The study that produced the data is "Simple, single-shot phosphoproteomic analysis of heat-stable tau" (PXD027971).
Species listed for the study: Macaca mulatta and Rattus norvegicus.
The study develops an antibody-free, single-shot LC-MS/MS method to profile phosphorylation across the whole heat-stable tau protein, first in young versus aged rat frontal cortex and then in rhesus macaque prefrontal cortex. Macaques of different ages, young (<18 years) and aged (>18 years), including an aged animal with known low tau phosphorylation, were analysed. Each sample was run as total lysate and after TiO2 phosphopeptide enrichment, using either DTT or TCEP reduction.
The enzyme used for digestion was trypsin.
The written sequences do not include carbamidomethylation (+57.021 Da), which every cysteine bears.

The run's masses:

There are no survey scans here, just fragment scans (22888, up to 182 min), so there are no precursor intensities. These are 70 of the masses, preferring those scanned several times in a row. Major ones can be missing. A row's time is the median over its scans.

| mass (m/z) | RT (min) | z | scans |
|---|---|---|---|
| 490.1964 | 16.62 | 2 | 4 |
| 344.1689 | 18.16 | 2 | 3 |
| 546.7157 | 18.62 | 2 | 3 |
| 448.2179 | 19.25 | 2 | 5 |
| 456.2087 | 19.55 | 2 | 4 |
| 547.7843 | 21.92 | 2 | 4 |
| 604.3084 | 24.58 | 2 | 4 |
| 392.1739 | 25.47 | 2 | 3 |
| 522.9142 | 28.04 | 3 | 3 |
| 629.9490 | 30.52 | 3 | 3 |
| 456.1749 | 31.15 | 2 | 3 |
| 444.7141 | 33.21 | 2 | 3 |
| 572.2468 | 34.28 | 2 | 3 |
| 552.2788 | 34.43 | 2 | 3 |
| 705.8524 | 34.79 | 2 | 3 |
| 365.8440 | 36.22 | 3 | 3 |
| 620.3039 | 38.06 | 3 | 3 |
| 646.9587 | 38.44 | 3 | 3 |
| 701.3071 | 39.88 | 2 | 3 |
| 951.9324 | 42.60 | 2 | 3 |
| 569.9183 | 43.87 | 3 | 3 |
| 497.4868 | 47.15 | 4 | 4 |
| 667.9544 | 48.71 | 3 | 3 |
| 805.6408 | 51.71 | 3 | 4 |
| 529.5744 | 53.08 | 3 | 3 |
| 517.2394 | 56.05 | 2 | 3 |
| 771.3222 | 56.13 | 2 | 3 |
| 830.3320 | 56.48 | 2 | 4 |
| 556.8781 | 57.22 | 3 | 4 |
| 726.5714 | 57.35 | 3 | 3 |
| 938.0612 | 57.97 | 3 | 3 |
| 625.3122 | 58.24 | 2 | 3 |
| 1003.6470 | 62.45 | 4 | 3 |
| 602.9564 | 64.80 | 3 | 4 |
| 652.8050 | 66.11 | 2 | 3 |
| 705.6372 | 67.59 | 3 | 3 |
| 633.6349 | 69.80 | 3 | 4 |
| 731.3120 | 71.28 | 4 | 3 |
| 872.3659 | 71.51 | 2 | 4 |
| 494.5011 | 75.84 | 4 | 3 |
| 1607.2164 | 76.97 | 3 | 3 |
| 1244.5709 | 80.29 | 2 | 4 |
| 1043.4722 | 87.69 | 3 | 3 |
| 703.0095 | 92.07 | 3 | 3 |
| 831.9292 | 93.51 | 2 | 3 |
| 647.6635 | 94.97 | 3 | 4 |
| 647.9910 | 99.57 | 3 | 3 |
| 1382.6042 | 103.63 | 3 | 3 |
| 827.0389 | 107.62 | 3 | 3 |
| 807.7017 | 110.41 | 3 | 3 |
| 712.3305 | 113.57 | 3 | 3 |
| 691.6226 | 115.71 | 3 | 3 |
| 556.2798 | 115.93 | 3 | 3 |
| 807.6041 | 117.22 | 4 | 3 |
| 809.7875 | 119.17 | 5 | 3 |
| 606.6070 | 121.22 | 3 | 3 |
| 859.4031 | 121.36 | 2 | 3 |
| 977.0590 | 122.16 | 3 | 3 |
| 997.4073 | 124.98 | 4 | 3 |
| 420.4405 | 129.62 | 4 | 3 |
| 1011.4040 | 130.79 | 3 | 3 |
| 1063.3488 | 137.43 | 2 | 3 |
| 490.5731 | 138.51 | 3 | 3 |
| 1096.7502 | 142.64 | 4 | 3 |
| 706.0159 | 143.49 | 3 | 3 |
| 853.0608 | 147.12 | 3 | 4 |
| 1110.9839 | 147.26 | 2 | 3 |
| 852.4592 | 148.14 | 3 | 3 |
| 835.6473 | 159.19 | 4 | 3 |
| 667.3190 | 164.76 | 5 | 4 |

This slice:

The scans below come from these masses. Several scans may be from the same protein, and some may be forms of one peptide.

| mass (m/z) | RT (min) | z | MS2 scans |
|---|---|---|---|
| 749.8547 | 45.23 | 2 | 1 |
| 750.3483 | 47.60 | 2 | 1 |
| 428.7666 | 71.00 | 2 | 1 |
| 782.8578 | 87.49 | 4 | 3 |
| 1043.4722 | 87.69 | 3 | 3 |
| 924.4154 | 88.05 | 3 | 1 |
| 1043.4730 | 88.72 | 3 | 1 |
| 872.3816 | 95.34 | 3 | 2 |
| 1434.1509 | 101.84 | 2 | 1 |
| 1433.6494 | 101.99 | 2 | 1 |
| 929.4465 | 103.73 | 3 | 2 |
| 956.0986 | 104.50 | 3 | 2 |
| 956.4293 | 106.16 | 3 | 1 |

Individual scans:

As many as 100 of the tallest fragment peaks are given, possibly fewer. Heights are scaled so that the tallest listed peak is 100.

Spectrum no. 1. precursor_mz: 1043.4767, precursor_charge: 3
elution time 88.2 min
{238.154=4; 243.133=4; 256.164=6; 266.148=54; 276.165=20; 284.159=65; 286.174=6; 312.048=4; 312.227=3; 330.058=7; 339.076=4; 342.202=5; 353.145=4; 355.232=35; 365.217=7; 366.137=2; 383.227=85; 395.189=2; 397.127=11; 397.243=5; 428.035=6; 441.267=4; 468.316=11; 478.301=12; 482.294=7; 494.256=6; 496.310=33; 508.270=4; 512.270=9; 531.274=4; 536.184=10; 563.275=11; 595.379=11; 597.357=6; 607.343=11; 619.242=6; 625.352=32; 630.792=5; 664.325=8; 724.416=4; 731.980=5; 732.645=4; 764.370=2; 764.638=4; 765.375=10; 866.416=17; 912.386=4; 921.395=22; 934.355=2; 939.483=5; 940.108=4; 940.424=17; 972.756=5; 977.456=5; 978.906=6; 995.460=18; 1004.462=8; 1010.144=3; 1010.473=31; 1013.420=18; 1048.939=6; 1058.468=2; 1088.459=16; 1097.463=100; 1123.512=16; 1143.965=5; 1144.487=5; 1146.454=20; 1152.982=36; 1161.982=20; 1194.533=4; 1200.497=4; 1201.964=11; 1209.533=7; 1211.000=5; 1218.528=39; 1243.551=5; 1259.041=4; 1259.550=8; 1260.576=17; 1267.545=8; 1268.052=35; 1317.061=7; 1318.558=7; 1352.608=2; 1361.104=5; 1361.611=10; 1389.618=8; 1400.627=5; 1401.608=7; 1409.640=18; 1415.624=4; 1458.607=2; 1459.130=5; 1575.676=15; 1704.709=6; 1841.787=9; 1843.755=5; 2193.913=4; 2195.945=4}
Sequence: VIPSVVIEPAS(+79.97)N(+0.98)HEGEEHQETTTGTETR 90%
From: Amphiphysin (Amph, O08838, Rattus norvegicus)
What each peak is:
243.133	int. IE
266.148	int. PSV-H2O
276.165	y2
284.159	int. PSV
286.174	int. SVV
312.227	int. VVI
342.202	int. VIE
383.227	int. PSVV
397.243	b4
441.267	int. VVIE
468.316	a5
478.301	b5-H2O
496.310	b5
563.275	y5
595.379	b6
625.352	int. PSVVIE
630.792	y11++
664.325	y6
765.375	y7
866.416	y8
912.386	y16-H2O++
921.395	y16++
972.756	y26+++
977.456	y9-H2O
978.906	y17++
995.460	y9
1013.420	y18-H3PO4++
1048.939	y19-H3PO4++
1058.468	b19-H2O++
1097.463	y20-H3PO4++
1123.512	y10
1146.454	y20++
1161.982	y21-H3PO4++
1201.964	y21-H2O++
1218.528	y22-H3PO4++
1243.551	y11-NH3
1260.576	y11
1268.052	y23-H3PO4++
1317.061	y23++
1361.104	y25-H3PO4++
1361.611	y25-H3PO4++ isotope
1389.618	y12
1409.640	y26-H3PO4++
1458.607	y26++
1575.676	y14
1704.709	y15
1841.787	y16
2193.913	y20-H3PO4

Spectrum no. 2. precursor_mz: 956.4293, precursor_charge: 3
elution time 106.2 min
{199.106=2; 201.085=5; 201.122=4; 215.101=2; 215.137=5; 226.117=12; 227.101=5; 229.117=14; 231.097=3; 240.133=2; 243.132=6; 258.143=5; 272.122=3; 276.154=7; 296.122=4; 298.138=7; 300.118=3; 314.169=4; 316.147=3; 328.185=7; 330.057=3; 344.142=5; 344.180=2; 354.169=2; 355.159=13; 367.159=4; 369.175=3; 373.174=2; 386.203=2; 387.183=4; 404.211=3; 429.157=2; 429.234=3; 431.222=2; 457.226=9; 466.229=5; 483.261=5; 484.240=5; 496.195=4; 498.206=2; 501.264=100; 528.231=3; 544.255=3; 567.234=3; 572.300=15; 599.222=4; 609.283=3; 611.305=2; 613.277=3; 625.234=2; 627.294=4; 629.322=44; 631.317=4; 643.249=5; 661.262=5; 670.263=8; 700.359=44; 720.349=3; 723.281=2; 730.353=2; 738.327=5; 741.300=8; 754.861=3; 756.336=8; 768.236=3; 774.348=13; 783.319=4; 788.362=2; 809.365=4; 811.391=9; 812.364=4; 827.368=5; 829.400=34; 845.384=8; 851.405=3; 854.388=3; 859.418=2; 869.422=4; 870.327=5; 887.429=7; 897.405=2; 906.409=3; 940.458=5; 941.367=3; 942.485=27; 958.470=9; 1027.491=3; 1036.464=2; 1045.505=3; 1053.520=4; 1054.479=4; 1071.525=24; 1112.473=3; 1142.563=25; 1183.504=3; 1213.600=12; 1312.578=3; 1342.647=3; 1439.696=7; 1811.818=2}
Sequence: IDVESTELASS(+79.97)ESPQ(+0.98)AAELEAGAPQEK 90%
From: Amphiphysin (Amph, O08838, Rattus norvegicus)
What each peak is:
199.106	int. PQ(+0.98)-CO
201.085	int. Q(+0.98)A
201.122	a2
215.101	int. DV
215.137	int. EL-CO
226.117	int. PQ
227.101	int. PQ(+0.98)
229.117	b2
231.097	int. TE
243.132	int. EL
258.143	y2-H2O
272.122	int. Q(+0.98)AA
276.154	y2
298.138	int. PQ(+0.98)A
314.169	int. ELA
316.147	int. VES
328.185	b3
344.142	int. DVE
344.180	int. TEL
355.159	int. PQE
369.175	int. PQ(+0.98)AA
386.203	y3-H2O
387.183	y3-NH3
404.211	y3
429.234	a4
457.226	b4
484.240	y4-NH3
501.264	y4
544.255	b5
572.300	y5
611.305	y6-H2O
627.294	b6-H2O
629.322	y6
700.359	y7
720.349	y14++
754.861	y15-H2O++
756.336	b7-H2O
774.348	b7
811.391	y8-H2O
829.400	y8
869.422	b8-H2O
887.429	b8
906.409	y18-H3PO4++
940.458	b9-H2O
942.485	y9
958.470	b9
1027.491	b10-H2O
1045.505	b10
1053.520	y10-H2O
1071.525	y10
1142.563	y11
1213.600	y12
1342.647	y13
1439.696	y14
1811.818	y18-H3PO4

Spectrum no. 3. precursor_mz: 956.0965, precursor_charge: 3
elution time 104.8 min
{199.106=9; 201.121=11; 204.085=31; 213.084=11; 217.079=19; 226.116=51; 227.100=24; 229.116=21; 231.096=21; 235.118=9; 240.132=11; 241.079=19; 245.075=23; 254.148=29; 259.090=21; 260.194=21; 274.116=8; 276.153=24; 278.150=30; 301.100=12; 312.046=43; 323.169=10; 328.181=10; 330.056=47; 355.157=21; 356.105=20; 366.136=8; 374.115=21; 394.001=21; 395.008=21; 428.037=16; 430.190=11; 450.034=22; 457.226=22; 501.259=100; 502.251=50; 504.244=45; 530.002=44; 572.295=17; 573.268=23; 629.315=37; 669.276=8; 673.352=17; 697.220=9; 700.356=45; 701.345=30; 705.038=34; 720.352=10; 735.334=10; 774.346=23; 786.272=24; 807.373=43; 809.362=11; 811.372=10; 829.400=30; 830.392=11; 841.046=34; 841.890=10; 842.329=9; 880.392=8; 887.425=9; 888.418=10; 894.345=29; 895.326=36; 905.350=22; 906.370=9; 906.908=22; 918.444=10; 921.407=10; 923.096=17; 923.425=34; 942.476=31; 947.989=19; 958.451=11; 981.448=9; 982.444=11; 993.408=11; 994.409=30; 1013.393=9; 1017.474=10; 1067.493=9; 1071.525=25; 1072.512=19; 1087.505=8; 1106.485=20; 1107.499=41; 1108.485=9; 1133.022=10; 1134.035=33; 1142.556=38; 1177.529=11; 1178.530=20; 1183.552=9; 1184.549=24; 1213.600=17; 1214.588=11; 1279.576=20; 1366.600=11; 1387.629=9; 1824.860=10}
Relative to scan 2, this peptide measures about 1.00 Da lighter. Recurring here: scan 2's y5, y6, y7, y8, y9, y10, y11 and y12.
Sequence: IDVESTELASSES(+79.97)PQAAELEAGAPQEK 65% / IDVESTELAS(+79.97)SESPQAAELEAGAPQEK 10% / IDVESTELASS(+79.97)ESPQAAELEAGAPQEK 10%
From: Amphiphysin (Amph, O08838, Rattus norvegicus)
What each peak is, taking the likeliest candidate:
201.121	a2
226.116	int. GAP
229.116	b2
276.153	y2
328.181	b3
355.157	int. PQE
457.226	b4
501.259	y4
572.295	y5
629.315	y6
700.356	y7
774.346	b7
811.372	y8-H2O
829.400	y8
887.425	b8
923.425	p-H3PO4+++
942.476	y9
958.451	b9
1071.525	y10
1142.556	y11
1213.600	y12

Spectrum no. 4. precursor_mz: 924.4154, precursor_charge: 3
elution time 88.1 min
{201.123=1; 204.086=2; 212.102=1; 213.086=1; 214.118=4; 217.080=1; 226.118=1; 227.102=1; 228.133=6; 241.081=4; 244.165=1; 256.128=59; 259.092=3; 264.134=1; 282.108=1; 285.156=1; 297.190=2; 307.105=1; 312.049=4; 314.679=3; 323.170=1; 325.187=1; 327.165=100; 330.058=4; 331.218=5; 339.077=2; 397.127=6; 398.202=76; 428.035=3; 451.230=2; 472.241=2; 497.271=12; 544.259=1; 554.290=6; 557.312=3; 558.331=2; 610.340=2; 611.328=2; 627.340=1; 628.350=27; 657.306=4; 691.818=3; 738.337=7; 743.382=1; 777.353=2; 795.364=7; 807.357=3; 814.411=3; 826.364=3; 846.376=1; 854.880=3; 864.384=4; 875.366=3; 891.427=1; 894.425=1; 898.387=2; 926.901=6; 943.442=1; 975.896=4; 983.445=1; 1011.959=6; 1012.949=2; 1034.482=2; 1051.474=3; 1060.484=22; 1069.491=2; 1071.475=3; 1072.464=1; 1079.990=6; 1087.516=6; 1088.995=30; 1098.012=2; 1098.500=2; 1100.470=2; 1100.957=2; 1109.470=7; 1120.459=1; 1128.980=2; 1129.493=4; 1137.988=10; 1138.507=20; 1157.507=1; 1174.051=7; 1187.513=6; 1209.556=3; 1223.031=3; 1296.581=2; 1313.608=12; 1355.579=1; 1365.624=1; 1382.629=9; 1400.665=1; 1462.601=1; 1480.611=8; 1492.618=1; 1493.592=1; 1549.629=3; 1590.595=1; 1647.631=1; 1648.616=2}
Sequence: (+42.01)-AAAAAVGPGLGSGPGDS(+79.97)PEGSEADAPERR 99%
From: Vacuolar protein sorting-associated protein 51 homolog (Vps51, A6HZC7, Rattus norvegicus)
What each peak is:
212.102	int. GPG
214.118	int. AAA
217.080	int. SE
227.102	int. PE
228.133	a3
256.128	b3
285.156	int. AAAA
314.679	y5++
325.187	int. AVGP
327.165	b4
331.218	y2
398.202	b5
497.271	b6
544.259	y10++
554.290	b7
557.312	y4
610.340	y5-H2O
611.328	y5-NH3
628.350	y5
657.306	y12++
691.818	y13-H3PO4++
743.382	y6
814.411	y7
826.364	y16-H3PO4++
854.880	y17-H3PO4++
875.366	y16++
898.387	y18-H3PO4++
926.901	y19-H3PO4++
943.442	y8
975.896	y19++
983.445	y20-H3PO4++
1011.959	y21-H3PO4++
1060.484	y22-H3PO4++
1069.491	y10-H2O
1087.516	y10
1088.995	y23-H3PO4++
1100.470	y22-H2O++
1100.957	y22-NH3++
1109.470	y22++
1128.980	y23-H2O++
1137.988	y23++
1174.051	y25-H3PO4++
1187.513	y24++
1209.556	y26-H3PO4++
1223.031	y25++
1296.581	y12-NH3
1313.608	y12
1382.629	y13-H3PO4
1462.601	y13-H2O
1480.611	y13

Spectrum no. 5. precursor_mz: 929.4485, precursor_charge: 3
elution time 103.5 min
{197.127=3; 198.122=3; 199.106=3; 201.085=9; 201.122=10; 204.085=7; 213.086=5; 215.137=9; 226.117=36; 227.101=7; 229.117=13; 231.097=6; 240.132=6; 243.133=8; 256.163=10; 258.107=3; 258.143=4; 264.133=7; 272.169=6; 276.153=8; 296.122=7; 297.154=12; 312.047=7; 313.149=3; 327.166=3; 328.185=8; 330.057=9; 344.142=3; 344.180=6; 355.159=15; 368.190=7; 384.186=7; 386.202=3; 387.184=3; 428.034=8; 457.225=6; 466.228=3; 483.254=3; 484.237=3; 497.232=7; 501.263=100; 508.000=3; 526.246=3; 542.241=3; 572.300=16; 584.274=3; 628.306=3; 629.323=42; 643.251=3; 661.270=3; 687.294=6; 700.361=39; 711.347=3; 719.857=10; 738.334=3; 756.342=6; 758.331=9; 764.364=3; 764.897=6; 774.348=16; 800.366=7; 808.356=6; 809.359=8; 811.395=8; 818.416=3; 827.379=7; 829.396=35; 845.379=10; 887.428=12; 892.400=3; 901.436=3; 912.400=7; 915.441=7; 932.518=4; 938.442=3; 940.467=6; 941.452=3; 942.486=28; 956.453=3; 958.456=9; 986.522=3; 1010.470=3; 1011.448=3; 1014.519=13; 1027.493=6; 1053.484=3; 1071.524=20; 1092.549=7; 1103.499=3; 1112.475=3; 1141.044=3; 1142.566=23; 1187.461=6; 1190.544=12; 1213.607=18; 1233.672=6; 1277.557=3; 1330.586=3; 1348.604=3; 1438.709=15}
Relative to scan 2, this peptide measures about 80.94 Da lighter. Shared peaks include that scan's y5, y6, y7, y8, y9, y10, y11 and y12.
Sequence: IDVESTELASSESPQAAELEAGAPQEK 99%
From: Amphiphysin (Amph, O08838, Rattus norvegicus)
What each peak is:
198.122	int. PQ-CO
201.085	int. AE
201.122	a2
213.086	int. TE-H2O
215.137	int. EL-CO
226.117	int. PQ
229.117	b2
231.097	int. TE
243.133	int. EL
258.107	int. QE
258.143	y2-H2O
276.153	y2
297.154	int. PQA
313.149	int. SPQ
328.185	b3
344.142	int. DVE
344.180	int. TEL
355.159	int. PQE
368.190	int. PQAA
384.186	int. SPQA
386.202	y3-H2O
387.184	y3-NH3
457.225	b4
483.254	y4-H2O
484.237	y4-NH3
497.232	int. PQAAE
501.263	y4
526.246	b5-H2O
572.300	y5
629.323	y6
700.361	y7
711.347	y14-NH3++
719.857	y14++
756.342	b7-H2O
774.348	b7
811.395	y8-H2O
829.396	y8
887.428	b8
940.467	b9-H2O
941.452	y19-H2O++
942.486	y9
958.456	b9
1027.493	b10-H2O
1071.524	y10
1142.566	y11
1213.607	y12
1330.586	b13-H2O
1348.604	b13
1438.709	y14

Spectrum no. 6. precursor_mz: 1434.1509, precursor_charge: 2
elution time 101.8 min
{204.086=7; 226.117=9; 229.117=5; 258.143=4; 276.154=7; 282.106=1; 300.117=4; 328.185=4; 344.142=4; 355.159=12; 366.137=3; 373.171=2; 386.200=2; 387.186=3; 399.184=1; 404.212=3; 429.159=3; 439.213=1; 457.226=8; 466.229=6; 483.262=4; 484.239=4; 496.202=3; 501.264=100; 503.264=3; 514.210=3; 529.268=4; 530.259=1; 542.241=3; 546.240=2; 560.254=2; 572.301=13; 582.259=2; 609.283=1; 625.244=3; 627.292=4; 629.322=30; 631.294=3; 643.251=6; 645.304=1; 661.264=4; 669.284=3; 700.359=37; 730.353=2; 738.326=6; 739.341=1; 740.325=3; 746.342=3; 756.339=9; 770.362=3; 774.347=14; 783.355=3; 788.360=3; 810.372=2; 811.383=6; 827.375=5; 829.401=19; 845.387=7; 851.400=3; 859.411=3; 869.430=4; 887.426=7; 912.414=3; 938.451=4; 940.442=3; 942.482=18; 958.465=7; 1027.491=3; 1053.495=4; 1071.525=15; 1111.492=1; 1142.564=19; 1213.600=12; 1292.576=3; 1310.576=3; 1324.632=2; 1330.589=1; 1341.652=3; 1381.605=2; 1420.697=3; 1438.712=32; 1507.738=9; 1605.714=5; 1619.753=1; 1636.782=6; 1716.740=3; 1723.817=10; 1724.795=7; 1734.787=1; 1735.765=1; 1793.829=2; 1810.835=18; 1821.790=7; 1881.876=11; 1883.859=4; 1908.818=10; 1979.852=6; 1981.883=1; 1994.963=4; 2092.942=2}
Sequence: IDVESTELASSES(+79.97)PQAAELEAGAPQEK at M+1 99%
From: Amphiphysin (Amph, O08838, Rattus norvegicus)
What each peak is:
226.117	int. PQ
229.117	b2
258.143	y2-H2O
276.154	y2
328.185	b3
344.142	int. DVE
355.159	int. PQE
386.200	y3-H2O
387.186	y3-NH3
404.212	y3
439.213	b4-H2O
457.226	b4
484.239	y4-NH3
501.264	y4
572.301	y5
627.292	b6-H2O
629.322	y6
645.304	b6
700.359	y7
756.339	b7-H2O
774.347	b7
811.383	y8-H2O
829.401	y8
887.426	b8
942.482	y9
958.465	b9
1027.491	b10-H2O
1071.525	y10
1111.492	y21++
1142.564	y11
1213.600	y12
1310.576	y25-H2O++
1324.632	y13-NH3
1330.589	b13-H3PO4
1341.652	y13
1420.697	y14-H2O
1438.712	y14
1507.738	y15-H3PO4
1605.714	y15
1636.782	y16-H3PO4
1716.740	y16-H2O
1723.817	y17-H3PO4
1810.835	y18-H3PO4
1821.790	y17
1881.876	y19-H3PO4
1908.818	y18
1979.852	y19
1994.963	y20-H3PO4
2092.942	y20

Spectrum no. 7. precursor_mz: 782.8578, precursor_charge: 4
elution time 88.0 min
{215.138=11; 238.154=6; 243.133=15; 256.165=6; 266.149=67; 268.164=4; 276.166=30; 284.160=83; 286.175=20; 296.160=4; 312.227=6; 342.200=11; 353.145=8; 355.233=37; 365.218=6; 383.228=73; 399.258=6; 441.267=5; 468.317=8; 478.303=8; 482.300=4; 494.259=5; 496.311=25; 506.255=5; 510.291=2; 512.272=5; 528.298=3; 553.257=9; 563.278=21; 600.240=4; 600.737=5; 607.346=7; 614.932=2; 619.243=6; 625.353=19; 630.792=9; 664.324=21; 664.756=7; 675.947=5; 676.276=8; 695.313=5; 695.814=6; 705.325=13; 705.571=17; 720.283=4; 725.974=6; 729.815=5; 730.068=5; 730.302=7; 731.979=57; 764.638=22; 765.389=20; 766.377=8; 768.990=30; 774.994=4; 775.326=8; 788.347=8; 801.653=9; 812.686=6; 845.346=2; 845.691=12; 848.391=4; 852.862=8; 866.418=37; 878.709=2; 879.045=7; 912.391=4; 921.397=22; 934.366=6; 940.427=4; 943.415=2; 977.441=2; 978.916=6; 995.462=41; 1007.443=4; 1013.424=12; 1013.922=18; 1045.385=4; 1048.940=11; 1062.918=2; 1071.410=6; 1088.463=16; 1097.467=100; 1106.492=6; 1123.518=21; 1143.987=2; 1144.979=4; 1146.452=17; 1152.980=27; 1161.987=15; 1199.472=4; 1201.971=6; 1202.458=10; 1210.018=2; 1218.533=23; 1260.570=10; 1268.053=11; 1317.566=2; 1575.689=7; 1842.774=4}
Same neutral mass as scan 1, in a different charge state and at about the same time. Shared peaks include that scan's y9, y10, y11, y11++, y14, y16++, y17++ and y20++.
Sequence: VIPSVVIEPAS(+79.97)N(+0.98)HEGEEHQETTTGTETR 90%
From: Amphiphysin (Amph, O08838, Rattus norvegicus)
What each peak is:
215.138	int. IE-CO
243.133	int. IE
266.149	int. PSV-H2O
268.164	int. SVV-H2O
276.166	y2
284.160	int. PSV
286.175	int. SVV
312.227	int. VVI
342.200	int. VIE
383.228	int. PSVV
399.258	int. SVVI
441.267	int. VVIE
468.317	a5
478.303	b5-H2O
496.311	b5
506.255	y4
553.257	y10-H2O++
563.278	y5
625.353	int. PSVVIE
630.792	y11++
664.324	y6
695.313	y12++
695.814	y12++ isotope
729.815	y26++++
730.068	y26++++ isotope
764.638	y20+++
788.347	y14++
845.346	y22+++
852.862	y15++
866.418	y8
912.391	y16-H2O++
921.397	y16++
978.916	y17++
995.462	y9
1013.424	y18-H3PO4++
1013.922	y18-H3PO4++ isotope
1048.940	y19-H3PO4++
1097.467	y20-H3PO4++
1106.492	y10-NH3
1123.518	y10
1146.452	y20++
1161.987	y21-H3PO4++
1201.971	y21-H2O++
1202.458	y21-NH3++
1218.533	y22-H3PO4++
1260.570	y11
1268.053	y23-H3PO4++
1575.689	y14

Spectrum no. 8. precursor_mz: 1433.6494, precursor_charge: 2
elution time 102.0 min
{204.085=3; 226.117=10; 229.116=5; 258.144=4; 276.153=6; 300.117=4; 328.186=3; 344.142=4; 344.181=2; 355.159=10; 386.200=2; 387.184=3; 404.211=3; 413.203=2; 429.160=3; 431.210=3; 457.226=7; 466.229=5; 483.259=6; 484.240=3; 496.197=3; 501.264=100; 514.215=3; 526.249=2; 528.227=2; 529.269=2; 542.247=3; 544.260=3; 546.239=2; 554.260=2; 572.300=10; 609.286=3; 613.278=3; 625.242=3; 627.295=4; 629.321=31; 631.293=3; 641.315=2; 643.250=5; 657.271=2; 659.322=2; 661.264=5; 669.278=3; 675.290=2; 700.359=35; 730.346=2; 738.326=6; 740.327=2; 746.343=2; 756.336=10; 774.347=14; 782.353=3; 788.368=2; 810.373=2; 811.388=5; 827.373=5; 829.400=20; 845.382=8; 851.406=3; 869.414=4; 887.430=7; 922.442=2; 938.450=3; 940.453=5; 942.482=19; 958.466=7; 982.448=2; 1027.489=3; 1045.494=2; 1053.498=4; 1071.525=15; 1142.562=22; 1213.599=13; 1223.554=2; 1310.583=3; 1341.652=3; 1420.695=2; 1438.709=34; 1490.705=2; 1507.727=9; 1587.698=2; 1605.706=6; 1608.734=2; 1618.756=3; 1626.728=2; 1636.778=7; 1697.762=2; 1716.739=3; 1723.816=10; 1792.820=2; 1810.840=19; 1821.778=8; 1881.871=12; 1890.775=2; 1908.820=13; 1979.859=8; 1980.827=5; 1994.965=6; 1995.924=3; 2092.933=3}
Compared with scan 2, this peptide measures about 0.98 Da lighter. Shared peaks include scan 2's y5, y6, y7, y8, y9, y10, y11 and y12. Shifted by that mass: that scan's y13 to 1341.652, y14 to 1438.709.
Sequence: IDVESTELASSES(+79.97)PQAAELEAGAPQEK 99%
From: Amphiphysin (Amph, O08838, Rattus norvegicus)
What each peak is:
226.117	int. PQ
229.116	b2
258.144	y2-H2O
276.153	y2
328.186	b3
344.142	int. DVE
344.181	int. TEL
355.159	int. PQE
386.200	y3-H2O
387.184	y3-NH3
404.211	y3
431.210	int. STEL
457.226	b4
484.240	y4-NH3
501.264	y4
526.249	b5-H2O
544.260	b5
572.300	y5
627.295	b6-H2O
629.321	y6
700.359	y7
756.336	b7-H2O
774.347	b7
811.388	y8-H2O
829.400	y8
869.414	b8-H2O
887.430	b8
940.453	b9-H2O
942.482	y9
958.466	b9
1027.489	b10-H2O
1045.494	b10
1071.525	y10
1142.562	y11
1213.599	y12
1310.583	y25-H2O++
1341.652	y13
1420.695	y14-H2O
1438.709	y14
1507.727	y15-H3PO4
1587.698	y15-H2O
1605.706	y15
1626.728	b16-H3PO4
1636.778	y16-H3PO4
1697.762	b17-H3PO4
1716.739	y16-H2O
1723.816	y17-H3PO4
1810.840	y18-H3PO4
1821.778	y17
1881.871	y19-H3PO4
1908.820	y18
1979.859	y19
1994.965	y20-H3PO4
2092.933	y20

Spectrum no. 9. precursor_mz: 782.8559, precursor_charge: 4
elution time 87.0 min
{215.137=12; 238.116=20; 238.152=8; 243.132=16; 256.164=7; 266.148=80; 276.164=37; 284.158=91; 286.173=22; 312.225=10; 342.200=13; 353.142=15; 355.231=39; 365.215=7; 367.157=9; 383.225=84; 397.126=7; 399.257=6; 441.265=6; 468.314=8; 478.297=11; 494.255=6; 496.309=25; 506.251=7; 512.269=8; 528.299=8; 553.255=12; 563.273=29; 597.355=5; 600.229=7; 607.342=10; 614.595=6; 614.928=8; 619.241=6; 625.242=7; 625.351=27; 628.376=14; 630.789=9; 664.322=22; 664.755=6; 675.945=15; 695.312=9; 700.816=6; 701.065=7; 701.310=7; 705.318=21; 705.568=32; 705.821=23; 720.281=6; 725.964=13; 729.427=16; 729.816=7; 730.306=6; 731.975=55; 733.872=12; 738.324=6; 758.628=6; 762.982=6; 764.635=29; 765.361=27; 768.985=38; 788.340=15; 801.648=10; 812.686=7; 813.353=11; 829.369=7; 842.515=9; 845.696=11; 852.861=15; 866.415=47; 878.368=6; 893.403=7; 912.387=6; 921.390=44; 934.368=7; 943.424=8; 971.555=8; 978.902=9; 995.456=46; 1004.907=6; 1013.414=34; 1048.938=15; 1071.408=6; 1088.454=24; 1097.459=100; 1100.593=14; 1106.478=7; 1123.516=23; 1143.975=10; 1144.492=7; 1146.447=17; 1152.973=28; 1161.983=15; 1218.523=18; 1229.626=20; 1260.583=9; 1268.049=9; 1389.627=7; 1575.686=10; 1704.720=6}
The same precursor as scan 7. The peaks in common include scan 7's y14, y14++, y15++, y16++, y17++, y20++, y20+++ and y26++++.
Sequence: VIPSVVIEPAS(+79.97)N(+0.98)HEGEEHQETTTGTETR 90%
From: Amphiphysin (Amph, O08838, Rattus norvegicus)
What each peak is:
266.148	int. PSV-H2O
276.164	y2
284.158	int. PSV
286.173	int. SVV
312.225	int. VVI
342.200	int. VIE
383.225	int. PSVV
399.257	int. SVVI
441.265	int. VVIE
468.314	a5
478.297	b5-H2O
496.309	b5
506.251	y4
553.255	y10-H2O++
563.273	y5
614.595	y16+++
614.928	y16+++ isotope
625.351	int. PSVVIE
630.789	y11++
664.322	y6
695.312	y12++
729.816	y26++++
764.635	y20+++
765.361	y7
788.340	y14++
852.861	y15++
866.415	y8
878.368	y23+++
912.387	y16-H2O++
921.390	y16++
978.902	y17++
995.456	y9
1013.414	y18-H3PO4++
1048.938	y19-H3PO4++
1097.459	y20-H3PO4++
1106.478	y10-NH3
1123.516	y10
1146.447	y20++
1161.983	y21-H3PO4++
1218.523	y22-H3PO4++
1260.583	y11
1268.049	y23-H3PO4++
1389.627	y12
1575.686	y14
1704.720	y15

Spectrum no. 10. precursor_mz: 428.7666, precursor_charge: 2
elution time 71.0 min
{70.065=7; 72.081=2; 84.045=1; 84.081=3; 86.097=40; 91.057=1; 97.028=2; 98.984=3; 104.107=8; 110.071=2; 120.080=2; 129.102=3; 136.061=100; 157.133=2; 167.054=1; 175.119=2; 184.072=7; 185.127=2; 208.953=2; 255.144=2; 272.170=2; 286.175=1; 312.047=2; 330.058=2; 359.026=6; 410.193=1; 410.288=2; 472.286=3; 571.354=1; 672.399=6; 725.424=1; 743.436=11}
Sequence: LSLALSPR 60%
From: Secreted protein (A0A5F8ALC7, Macaca mulatta), if the peptide is right
What each peak is:
70.065	imm. P
86.097	imm. L/I
175.119	y1
255.144	y2-NH3
272.170	y2
472.286	y4
725.424	y7-H2O
743.436	y7

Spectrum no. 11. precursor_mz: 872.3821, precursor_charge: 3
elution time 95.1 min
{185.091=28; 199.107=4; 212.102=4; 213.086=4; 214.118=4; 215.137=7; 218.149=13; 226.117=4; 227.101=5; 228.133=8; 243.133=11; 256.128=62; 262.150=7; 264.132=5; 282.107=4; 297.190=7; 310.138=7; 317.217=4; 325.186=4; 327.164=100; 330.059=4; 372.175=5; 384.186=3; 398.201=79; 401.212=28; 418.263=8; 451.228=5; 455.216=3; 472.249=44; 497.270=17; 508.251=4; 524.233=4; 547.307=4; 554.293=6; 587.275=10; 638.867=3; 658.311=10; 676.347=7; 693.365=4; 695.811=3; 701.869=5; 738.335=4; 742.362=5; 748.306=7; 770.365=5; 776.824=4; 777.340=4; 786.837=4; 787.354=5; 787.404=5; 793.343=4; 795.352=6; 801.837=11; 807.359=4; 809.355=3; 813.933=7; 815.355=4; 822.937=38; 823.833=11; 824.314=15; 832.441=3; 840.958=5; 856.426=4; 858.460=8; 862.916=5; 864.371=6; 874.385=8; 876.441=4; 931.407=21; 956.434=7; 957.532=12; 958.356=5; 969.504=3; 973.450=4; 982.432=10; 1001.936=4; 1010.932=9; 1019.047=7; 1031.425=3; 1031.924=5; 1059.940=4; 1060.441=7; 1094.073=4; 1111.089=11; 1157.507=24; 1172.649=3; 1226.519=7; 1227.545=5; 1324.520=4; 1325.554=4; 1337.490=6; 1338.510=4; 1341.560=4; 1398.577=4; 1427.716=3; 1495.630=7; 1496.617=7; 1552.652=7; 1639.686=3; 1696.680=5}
Relative to scan 4, this peptide measures about 156.10 Da lighter. Shared peaks include scan 4's b3, b4, b5, b6 and b7. Shifted by that mass: that scan's y4 to 401.212 (y3 here), y5 to 472.249 (y4 here), y6 to 587.275 (y5 here), y7 to 658.311 (y6 here), y8 to 787.354 (y7 here).
Sequence: (+42.01)-AAAAAVGPGLGSGPGDS(+79.97)PEGSEADAPER 99%
From: Vacuolar protein sorting-associated protein 51 homolog (Vps51, A6HZC7, Rattus norvegicus)
What each peak is:
185.091	b2
199.107	int. PE-CO
212.102	int. GPG
214.118	int. AAA
227.101	int. PE
228.133	a3
256.128	b3
325.186	int. AVGP
327.164	b4
384.186	y3-NH3
398.201	b5
401.212	y3
472.249	y4
497.270	b6
554.293	b7
587.275	y5
658.311	y6
776.824	y16-H3PO4++
787.354	y7
874.385	y8
931.407	y9
982.432	y21-H3PO4++
1010.932	y22-H3PO4++
1031.425	y21++
1031.924	y21++ isotope
1060.441	y10
1157.507	y11
1226.519	y12-H3PO4
1341.560	y13-H3PO4
1398.577	y14-H3PO4
1495.630	y15-H3PO4
1552.652	y16-H3PO4
1639.686	y17-H3PO4

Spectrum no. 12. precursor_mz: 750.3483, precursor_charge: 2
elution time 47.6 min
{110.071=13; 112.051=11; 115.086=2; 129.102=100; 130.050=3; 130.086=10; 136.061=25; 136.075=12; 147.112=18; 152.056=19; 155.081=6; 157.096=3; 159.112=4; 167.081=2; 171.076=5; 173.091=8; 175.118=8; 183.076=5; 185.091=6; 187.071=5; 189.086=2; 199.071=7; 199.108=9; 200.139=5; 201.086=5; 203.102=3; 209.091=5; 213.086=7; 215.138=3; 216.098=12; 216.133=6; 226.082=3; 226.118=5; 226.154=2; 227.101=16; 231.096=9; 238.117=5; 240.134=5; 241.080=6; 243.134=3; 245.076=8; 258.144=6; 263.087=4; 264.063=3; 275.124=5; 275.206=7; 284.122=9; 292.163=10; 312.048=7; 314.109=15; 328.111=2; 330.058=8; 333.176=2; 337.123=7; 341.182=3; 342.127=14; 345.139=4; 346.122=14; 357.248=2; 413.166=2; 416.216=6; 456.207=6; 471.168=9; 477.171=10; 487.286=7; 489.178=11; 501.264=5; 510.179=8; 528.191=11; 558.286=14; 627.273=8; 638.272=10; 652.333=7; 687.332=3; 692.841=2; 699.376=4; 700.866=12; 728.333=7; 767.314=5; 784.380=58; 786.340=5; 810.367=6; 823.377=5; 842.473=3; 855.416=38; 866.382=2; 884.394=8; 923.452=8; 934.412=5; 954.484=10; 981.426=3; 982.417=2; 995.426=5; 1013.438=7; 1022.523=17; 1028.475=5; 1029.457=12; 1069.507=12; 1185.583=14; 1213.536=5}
Sequence: EATEDVAPQ(+0.98)GPAGEK 99%
From: Amphiphysin (Amph, O08838, Rattus norvegicus)
What each peak is:
129.102	y1-H2O
130.086	y1-NH3
147.112	y1
173.091	a2
183.076	b2-H2O
201.086	b2
226.118	int. GPA
258.144	y2-H2O
284.122	b3-H2O
328.111	int. TED-H2O
333.176	y3
346.122	int. TED
413.166	b4-H2O
501.264	y5
528.191	b5-H2O
558.286	y6
687.332	y7
784.380	y8
855.416	y9
954.484	y10
1069.507	y11

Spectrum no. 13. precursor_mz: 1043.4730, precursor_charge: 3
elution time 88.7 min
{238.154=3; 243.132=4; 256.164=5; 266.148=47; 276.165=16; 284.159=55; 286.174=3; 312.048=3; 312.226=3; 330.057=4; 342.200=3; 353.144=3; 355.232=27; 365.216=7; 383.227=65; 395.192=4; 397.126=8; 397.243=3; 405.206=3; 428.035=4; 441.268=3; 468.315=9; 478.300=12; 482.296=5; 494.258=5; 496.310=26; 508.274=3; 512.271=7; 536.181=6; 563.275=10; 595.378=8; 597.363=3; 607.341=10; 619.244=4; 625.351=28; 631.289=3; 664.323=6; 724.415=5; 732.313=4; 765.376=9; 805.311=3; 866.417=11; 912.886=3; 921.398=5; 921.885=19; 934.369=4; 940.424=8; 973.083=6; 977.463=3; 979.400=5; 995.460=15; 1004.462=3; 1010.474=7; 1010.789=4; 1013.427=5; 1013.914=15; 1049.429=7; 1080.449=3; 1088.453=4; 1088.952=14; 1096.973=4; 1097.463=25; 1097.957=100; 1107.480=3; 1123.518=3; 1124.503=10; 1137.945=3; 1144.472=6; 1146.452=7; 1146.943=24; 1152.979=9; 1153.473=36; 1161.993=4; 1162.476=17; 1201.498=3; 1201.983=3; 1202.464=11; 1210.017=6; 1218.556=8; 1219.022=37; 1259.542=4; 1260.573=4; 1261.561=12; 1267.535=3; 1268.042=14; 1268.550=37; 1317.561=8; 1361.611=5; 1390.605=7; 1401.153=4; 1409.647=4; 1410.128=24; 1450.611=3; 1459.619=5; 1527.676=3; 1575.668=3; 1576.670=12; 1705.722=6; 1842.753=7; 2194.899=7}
Same neutral mass as scan 9, in a different charge state, but 2 min later. A modification may sit on another residue here, which would move the fragments between the two sites. Recurring here: that scan's b5, y2, y5, y6, y7, y8, y9 and y20++.
Sequence: VIPSVVIEPAS(+79.97)NHEGEEHQ(+0.98)ETTTGTETR 90%
From: Amphiphysin (Amph, O08838, Rattus norvegicus)
What each peak is:
266.148	int. PSV-H2O
276.165	y2
284.159	int. PSV
286.174	int. SVV
312.226	int. VVI
342.200	int. VIE
383.227	int. PSVV
397.243	b4
405.206	y3
441.268	int. VVIE
468.315	a5
478.300	b5-H2O
496.310	b5
563.275	y5
595.378	b6
625.351	int. PSVVIE
631.289	y11++
664.323	y6
765.376	y7
866.417	y8
912.886	y16-H2O++
921.885	y16++
995.460	y9
1013.427	y18-H3PO4++
1097.463	y20-H3PO4++
1107.480	y10-NH3
1124.503	y10
1137.945	y20-NH3++
1146.452	y20++
1161.993	y21-H3PO4++
1202.464	y21-NH3++
1261.561	y11
1390.605	y12
1409.647	y26-H3PO4++
1576.670	y14
1705.722	y15
1842.753	y16

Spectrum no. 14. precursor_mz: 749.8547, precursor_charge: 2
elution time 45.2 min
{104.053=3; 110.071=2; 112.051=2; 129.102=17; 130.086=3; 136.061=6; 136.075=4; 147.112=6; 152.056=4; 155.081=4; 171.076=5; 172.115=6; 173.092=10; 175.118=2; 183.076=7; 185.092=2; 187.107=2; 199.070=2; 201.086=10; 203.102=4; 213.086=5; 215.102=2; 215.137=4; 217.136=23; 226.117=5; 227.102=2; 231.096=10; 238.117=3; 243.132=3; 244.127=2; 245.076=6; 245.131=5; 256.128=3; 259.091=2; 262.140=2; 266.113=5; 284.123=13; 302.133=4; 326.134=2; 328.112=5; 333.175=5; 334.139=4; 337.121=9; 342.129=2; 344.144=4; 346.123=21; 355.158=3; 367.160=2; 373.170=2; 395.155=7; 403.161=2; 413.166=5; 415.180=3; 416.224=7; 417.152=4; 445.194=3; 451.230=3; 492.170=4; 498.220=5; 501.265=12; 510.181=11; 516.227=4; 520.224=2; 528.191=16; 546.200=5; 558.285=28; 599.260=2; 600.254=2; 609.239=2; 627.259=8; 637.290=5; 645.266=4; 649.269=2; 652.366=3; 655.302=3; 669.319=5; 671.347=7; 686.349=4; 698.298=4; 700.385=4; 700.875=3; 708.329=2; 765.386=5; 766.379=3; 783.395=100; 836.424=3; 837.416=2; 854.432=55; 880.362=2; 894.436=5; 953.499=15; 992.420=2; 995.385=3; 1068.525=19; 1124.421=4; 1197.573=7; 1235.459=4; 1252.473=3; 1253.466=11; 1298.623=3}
Relative to scan 12, the neutral mass is about 0.99 Da lighter. Shared peaks include that scan's b2, y1, y3, y5 and y6. Moved by the same mass: scan 12's y7 to 686.349, y8 to 783.395, y9 to 854.432, y10 to 953.499, y11 to 1068.525.
Sequence: EATEDVAPQGPAGEK 99%
From: Amphiphysin (Amph, O08838, Rattus norvegicus)
What each peak is:
129.102	y1-H2O
130.086	y1-NH3
147.112	y1
155.081	int. GP
173.092	a2
183.076	b2-H2O
187.107	int. DV-CO
201.086	b2
203.102	int. TE-CO
213.086	int. TE-H2O
215.102	int. DV
226.117	int. PQ
231.096	int. TE
245.076	int. ED
284.123	b3-H2O
302.133	b3
326.134	int. EDV-H2O
328.112	int. TED-H2O
333.175	y3
344.144	int. EDV
346.123	int. TED
355.158	int. PAGE
413.166	b4-H2O
415.180	int. EDVA
445.194	int. TEDV
451.230	int. PQGPA
501.265	y5
528.191	b5-H2O
546.200	b5
558.285	y6
627.259	b6-H2O
645.266	b6
669.319	y7-NH3
686.349	y7
698.298	b7-H2O
765.386	y8-H2O
783.395	y8
836.424	y9-H2O
854.432	y9
953.499	y10
1068.525	y11
1197.573	y12
1298.623	y13

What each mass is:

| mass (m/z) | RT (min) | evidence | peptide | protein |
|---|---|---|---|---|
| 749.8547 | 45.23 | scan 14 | EATEDVAPQGPAGEK | Amph |
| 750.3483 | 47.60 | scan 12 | EATEDVAPQ(+0.98)GPAGEK | Amph |
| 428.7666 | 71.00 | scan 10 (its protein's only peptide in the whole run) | LSLALSPR (uncertain) | Secreted protein (A0A5F8ALC7), if the peptide is right (rests on one peptide) |
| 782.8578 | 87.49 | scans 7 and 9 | VIPSVVIEPAS(+79.97)N(+0.98)HEGEEHQETTTGTETR | Amph |
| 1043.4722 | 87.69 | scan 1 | VIPSVVIEPAS(+79.97)N(+0.98)HEGEEHQETTTGTETR | Amph |
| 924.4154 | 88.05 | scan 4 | (+42.01)-AAAAAVGPGLGSGPGDS(+79.97)PEGSEADAPERR | Vps51 |
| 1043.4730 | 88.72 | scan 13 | VIPSVVIEPAS(+79.97)NHEGEEHQ(+0.98)ETTTGTETR | Amph |
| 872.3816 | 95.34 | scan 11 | (+42.01)-AAAAAVGPGLGSGPGDS(+79.97)PEGSEADAPER | Vps51 |
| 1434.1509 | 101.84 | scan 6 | IDVESTELASSES(+79.97)PQAAELEAGAPQEK at M+1 | Amph |
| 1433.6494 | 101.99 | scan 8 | IDVESTELASSES(+79.97)PQAAELEAGAPQEK | Amph |
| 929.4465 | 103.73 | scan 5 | IDVESTELASSESPQAAELEAGAPQEK | Amph |
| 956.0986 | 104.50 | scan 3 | IDVESTELASSES(+79.97)PQAAELEAGAPQEK (site uncertain) | Amph |
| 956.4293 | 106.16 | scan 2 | IDVESTELASS(+79.97)ESPQ(+0.98)AAELEAGAPQEK | Amph |

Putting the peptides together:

- Scans 1, 2, 3, 5, 6, 7, 8, 9, 12, 13 and 14: 3 peptides of Amphiphysin (Amph, O08838, Rattus norvegicus). These scans cover residues 502-571 of its 683 residues.
- Scans 4 and 11: 2 peptides of Vacuolar protein sorting-associated protein 51 homolog (Vps51, A6HZC7, Rattus norvegicus). These scans cover residues 2-30 of its 782 residues.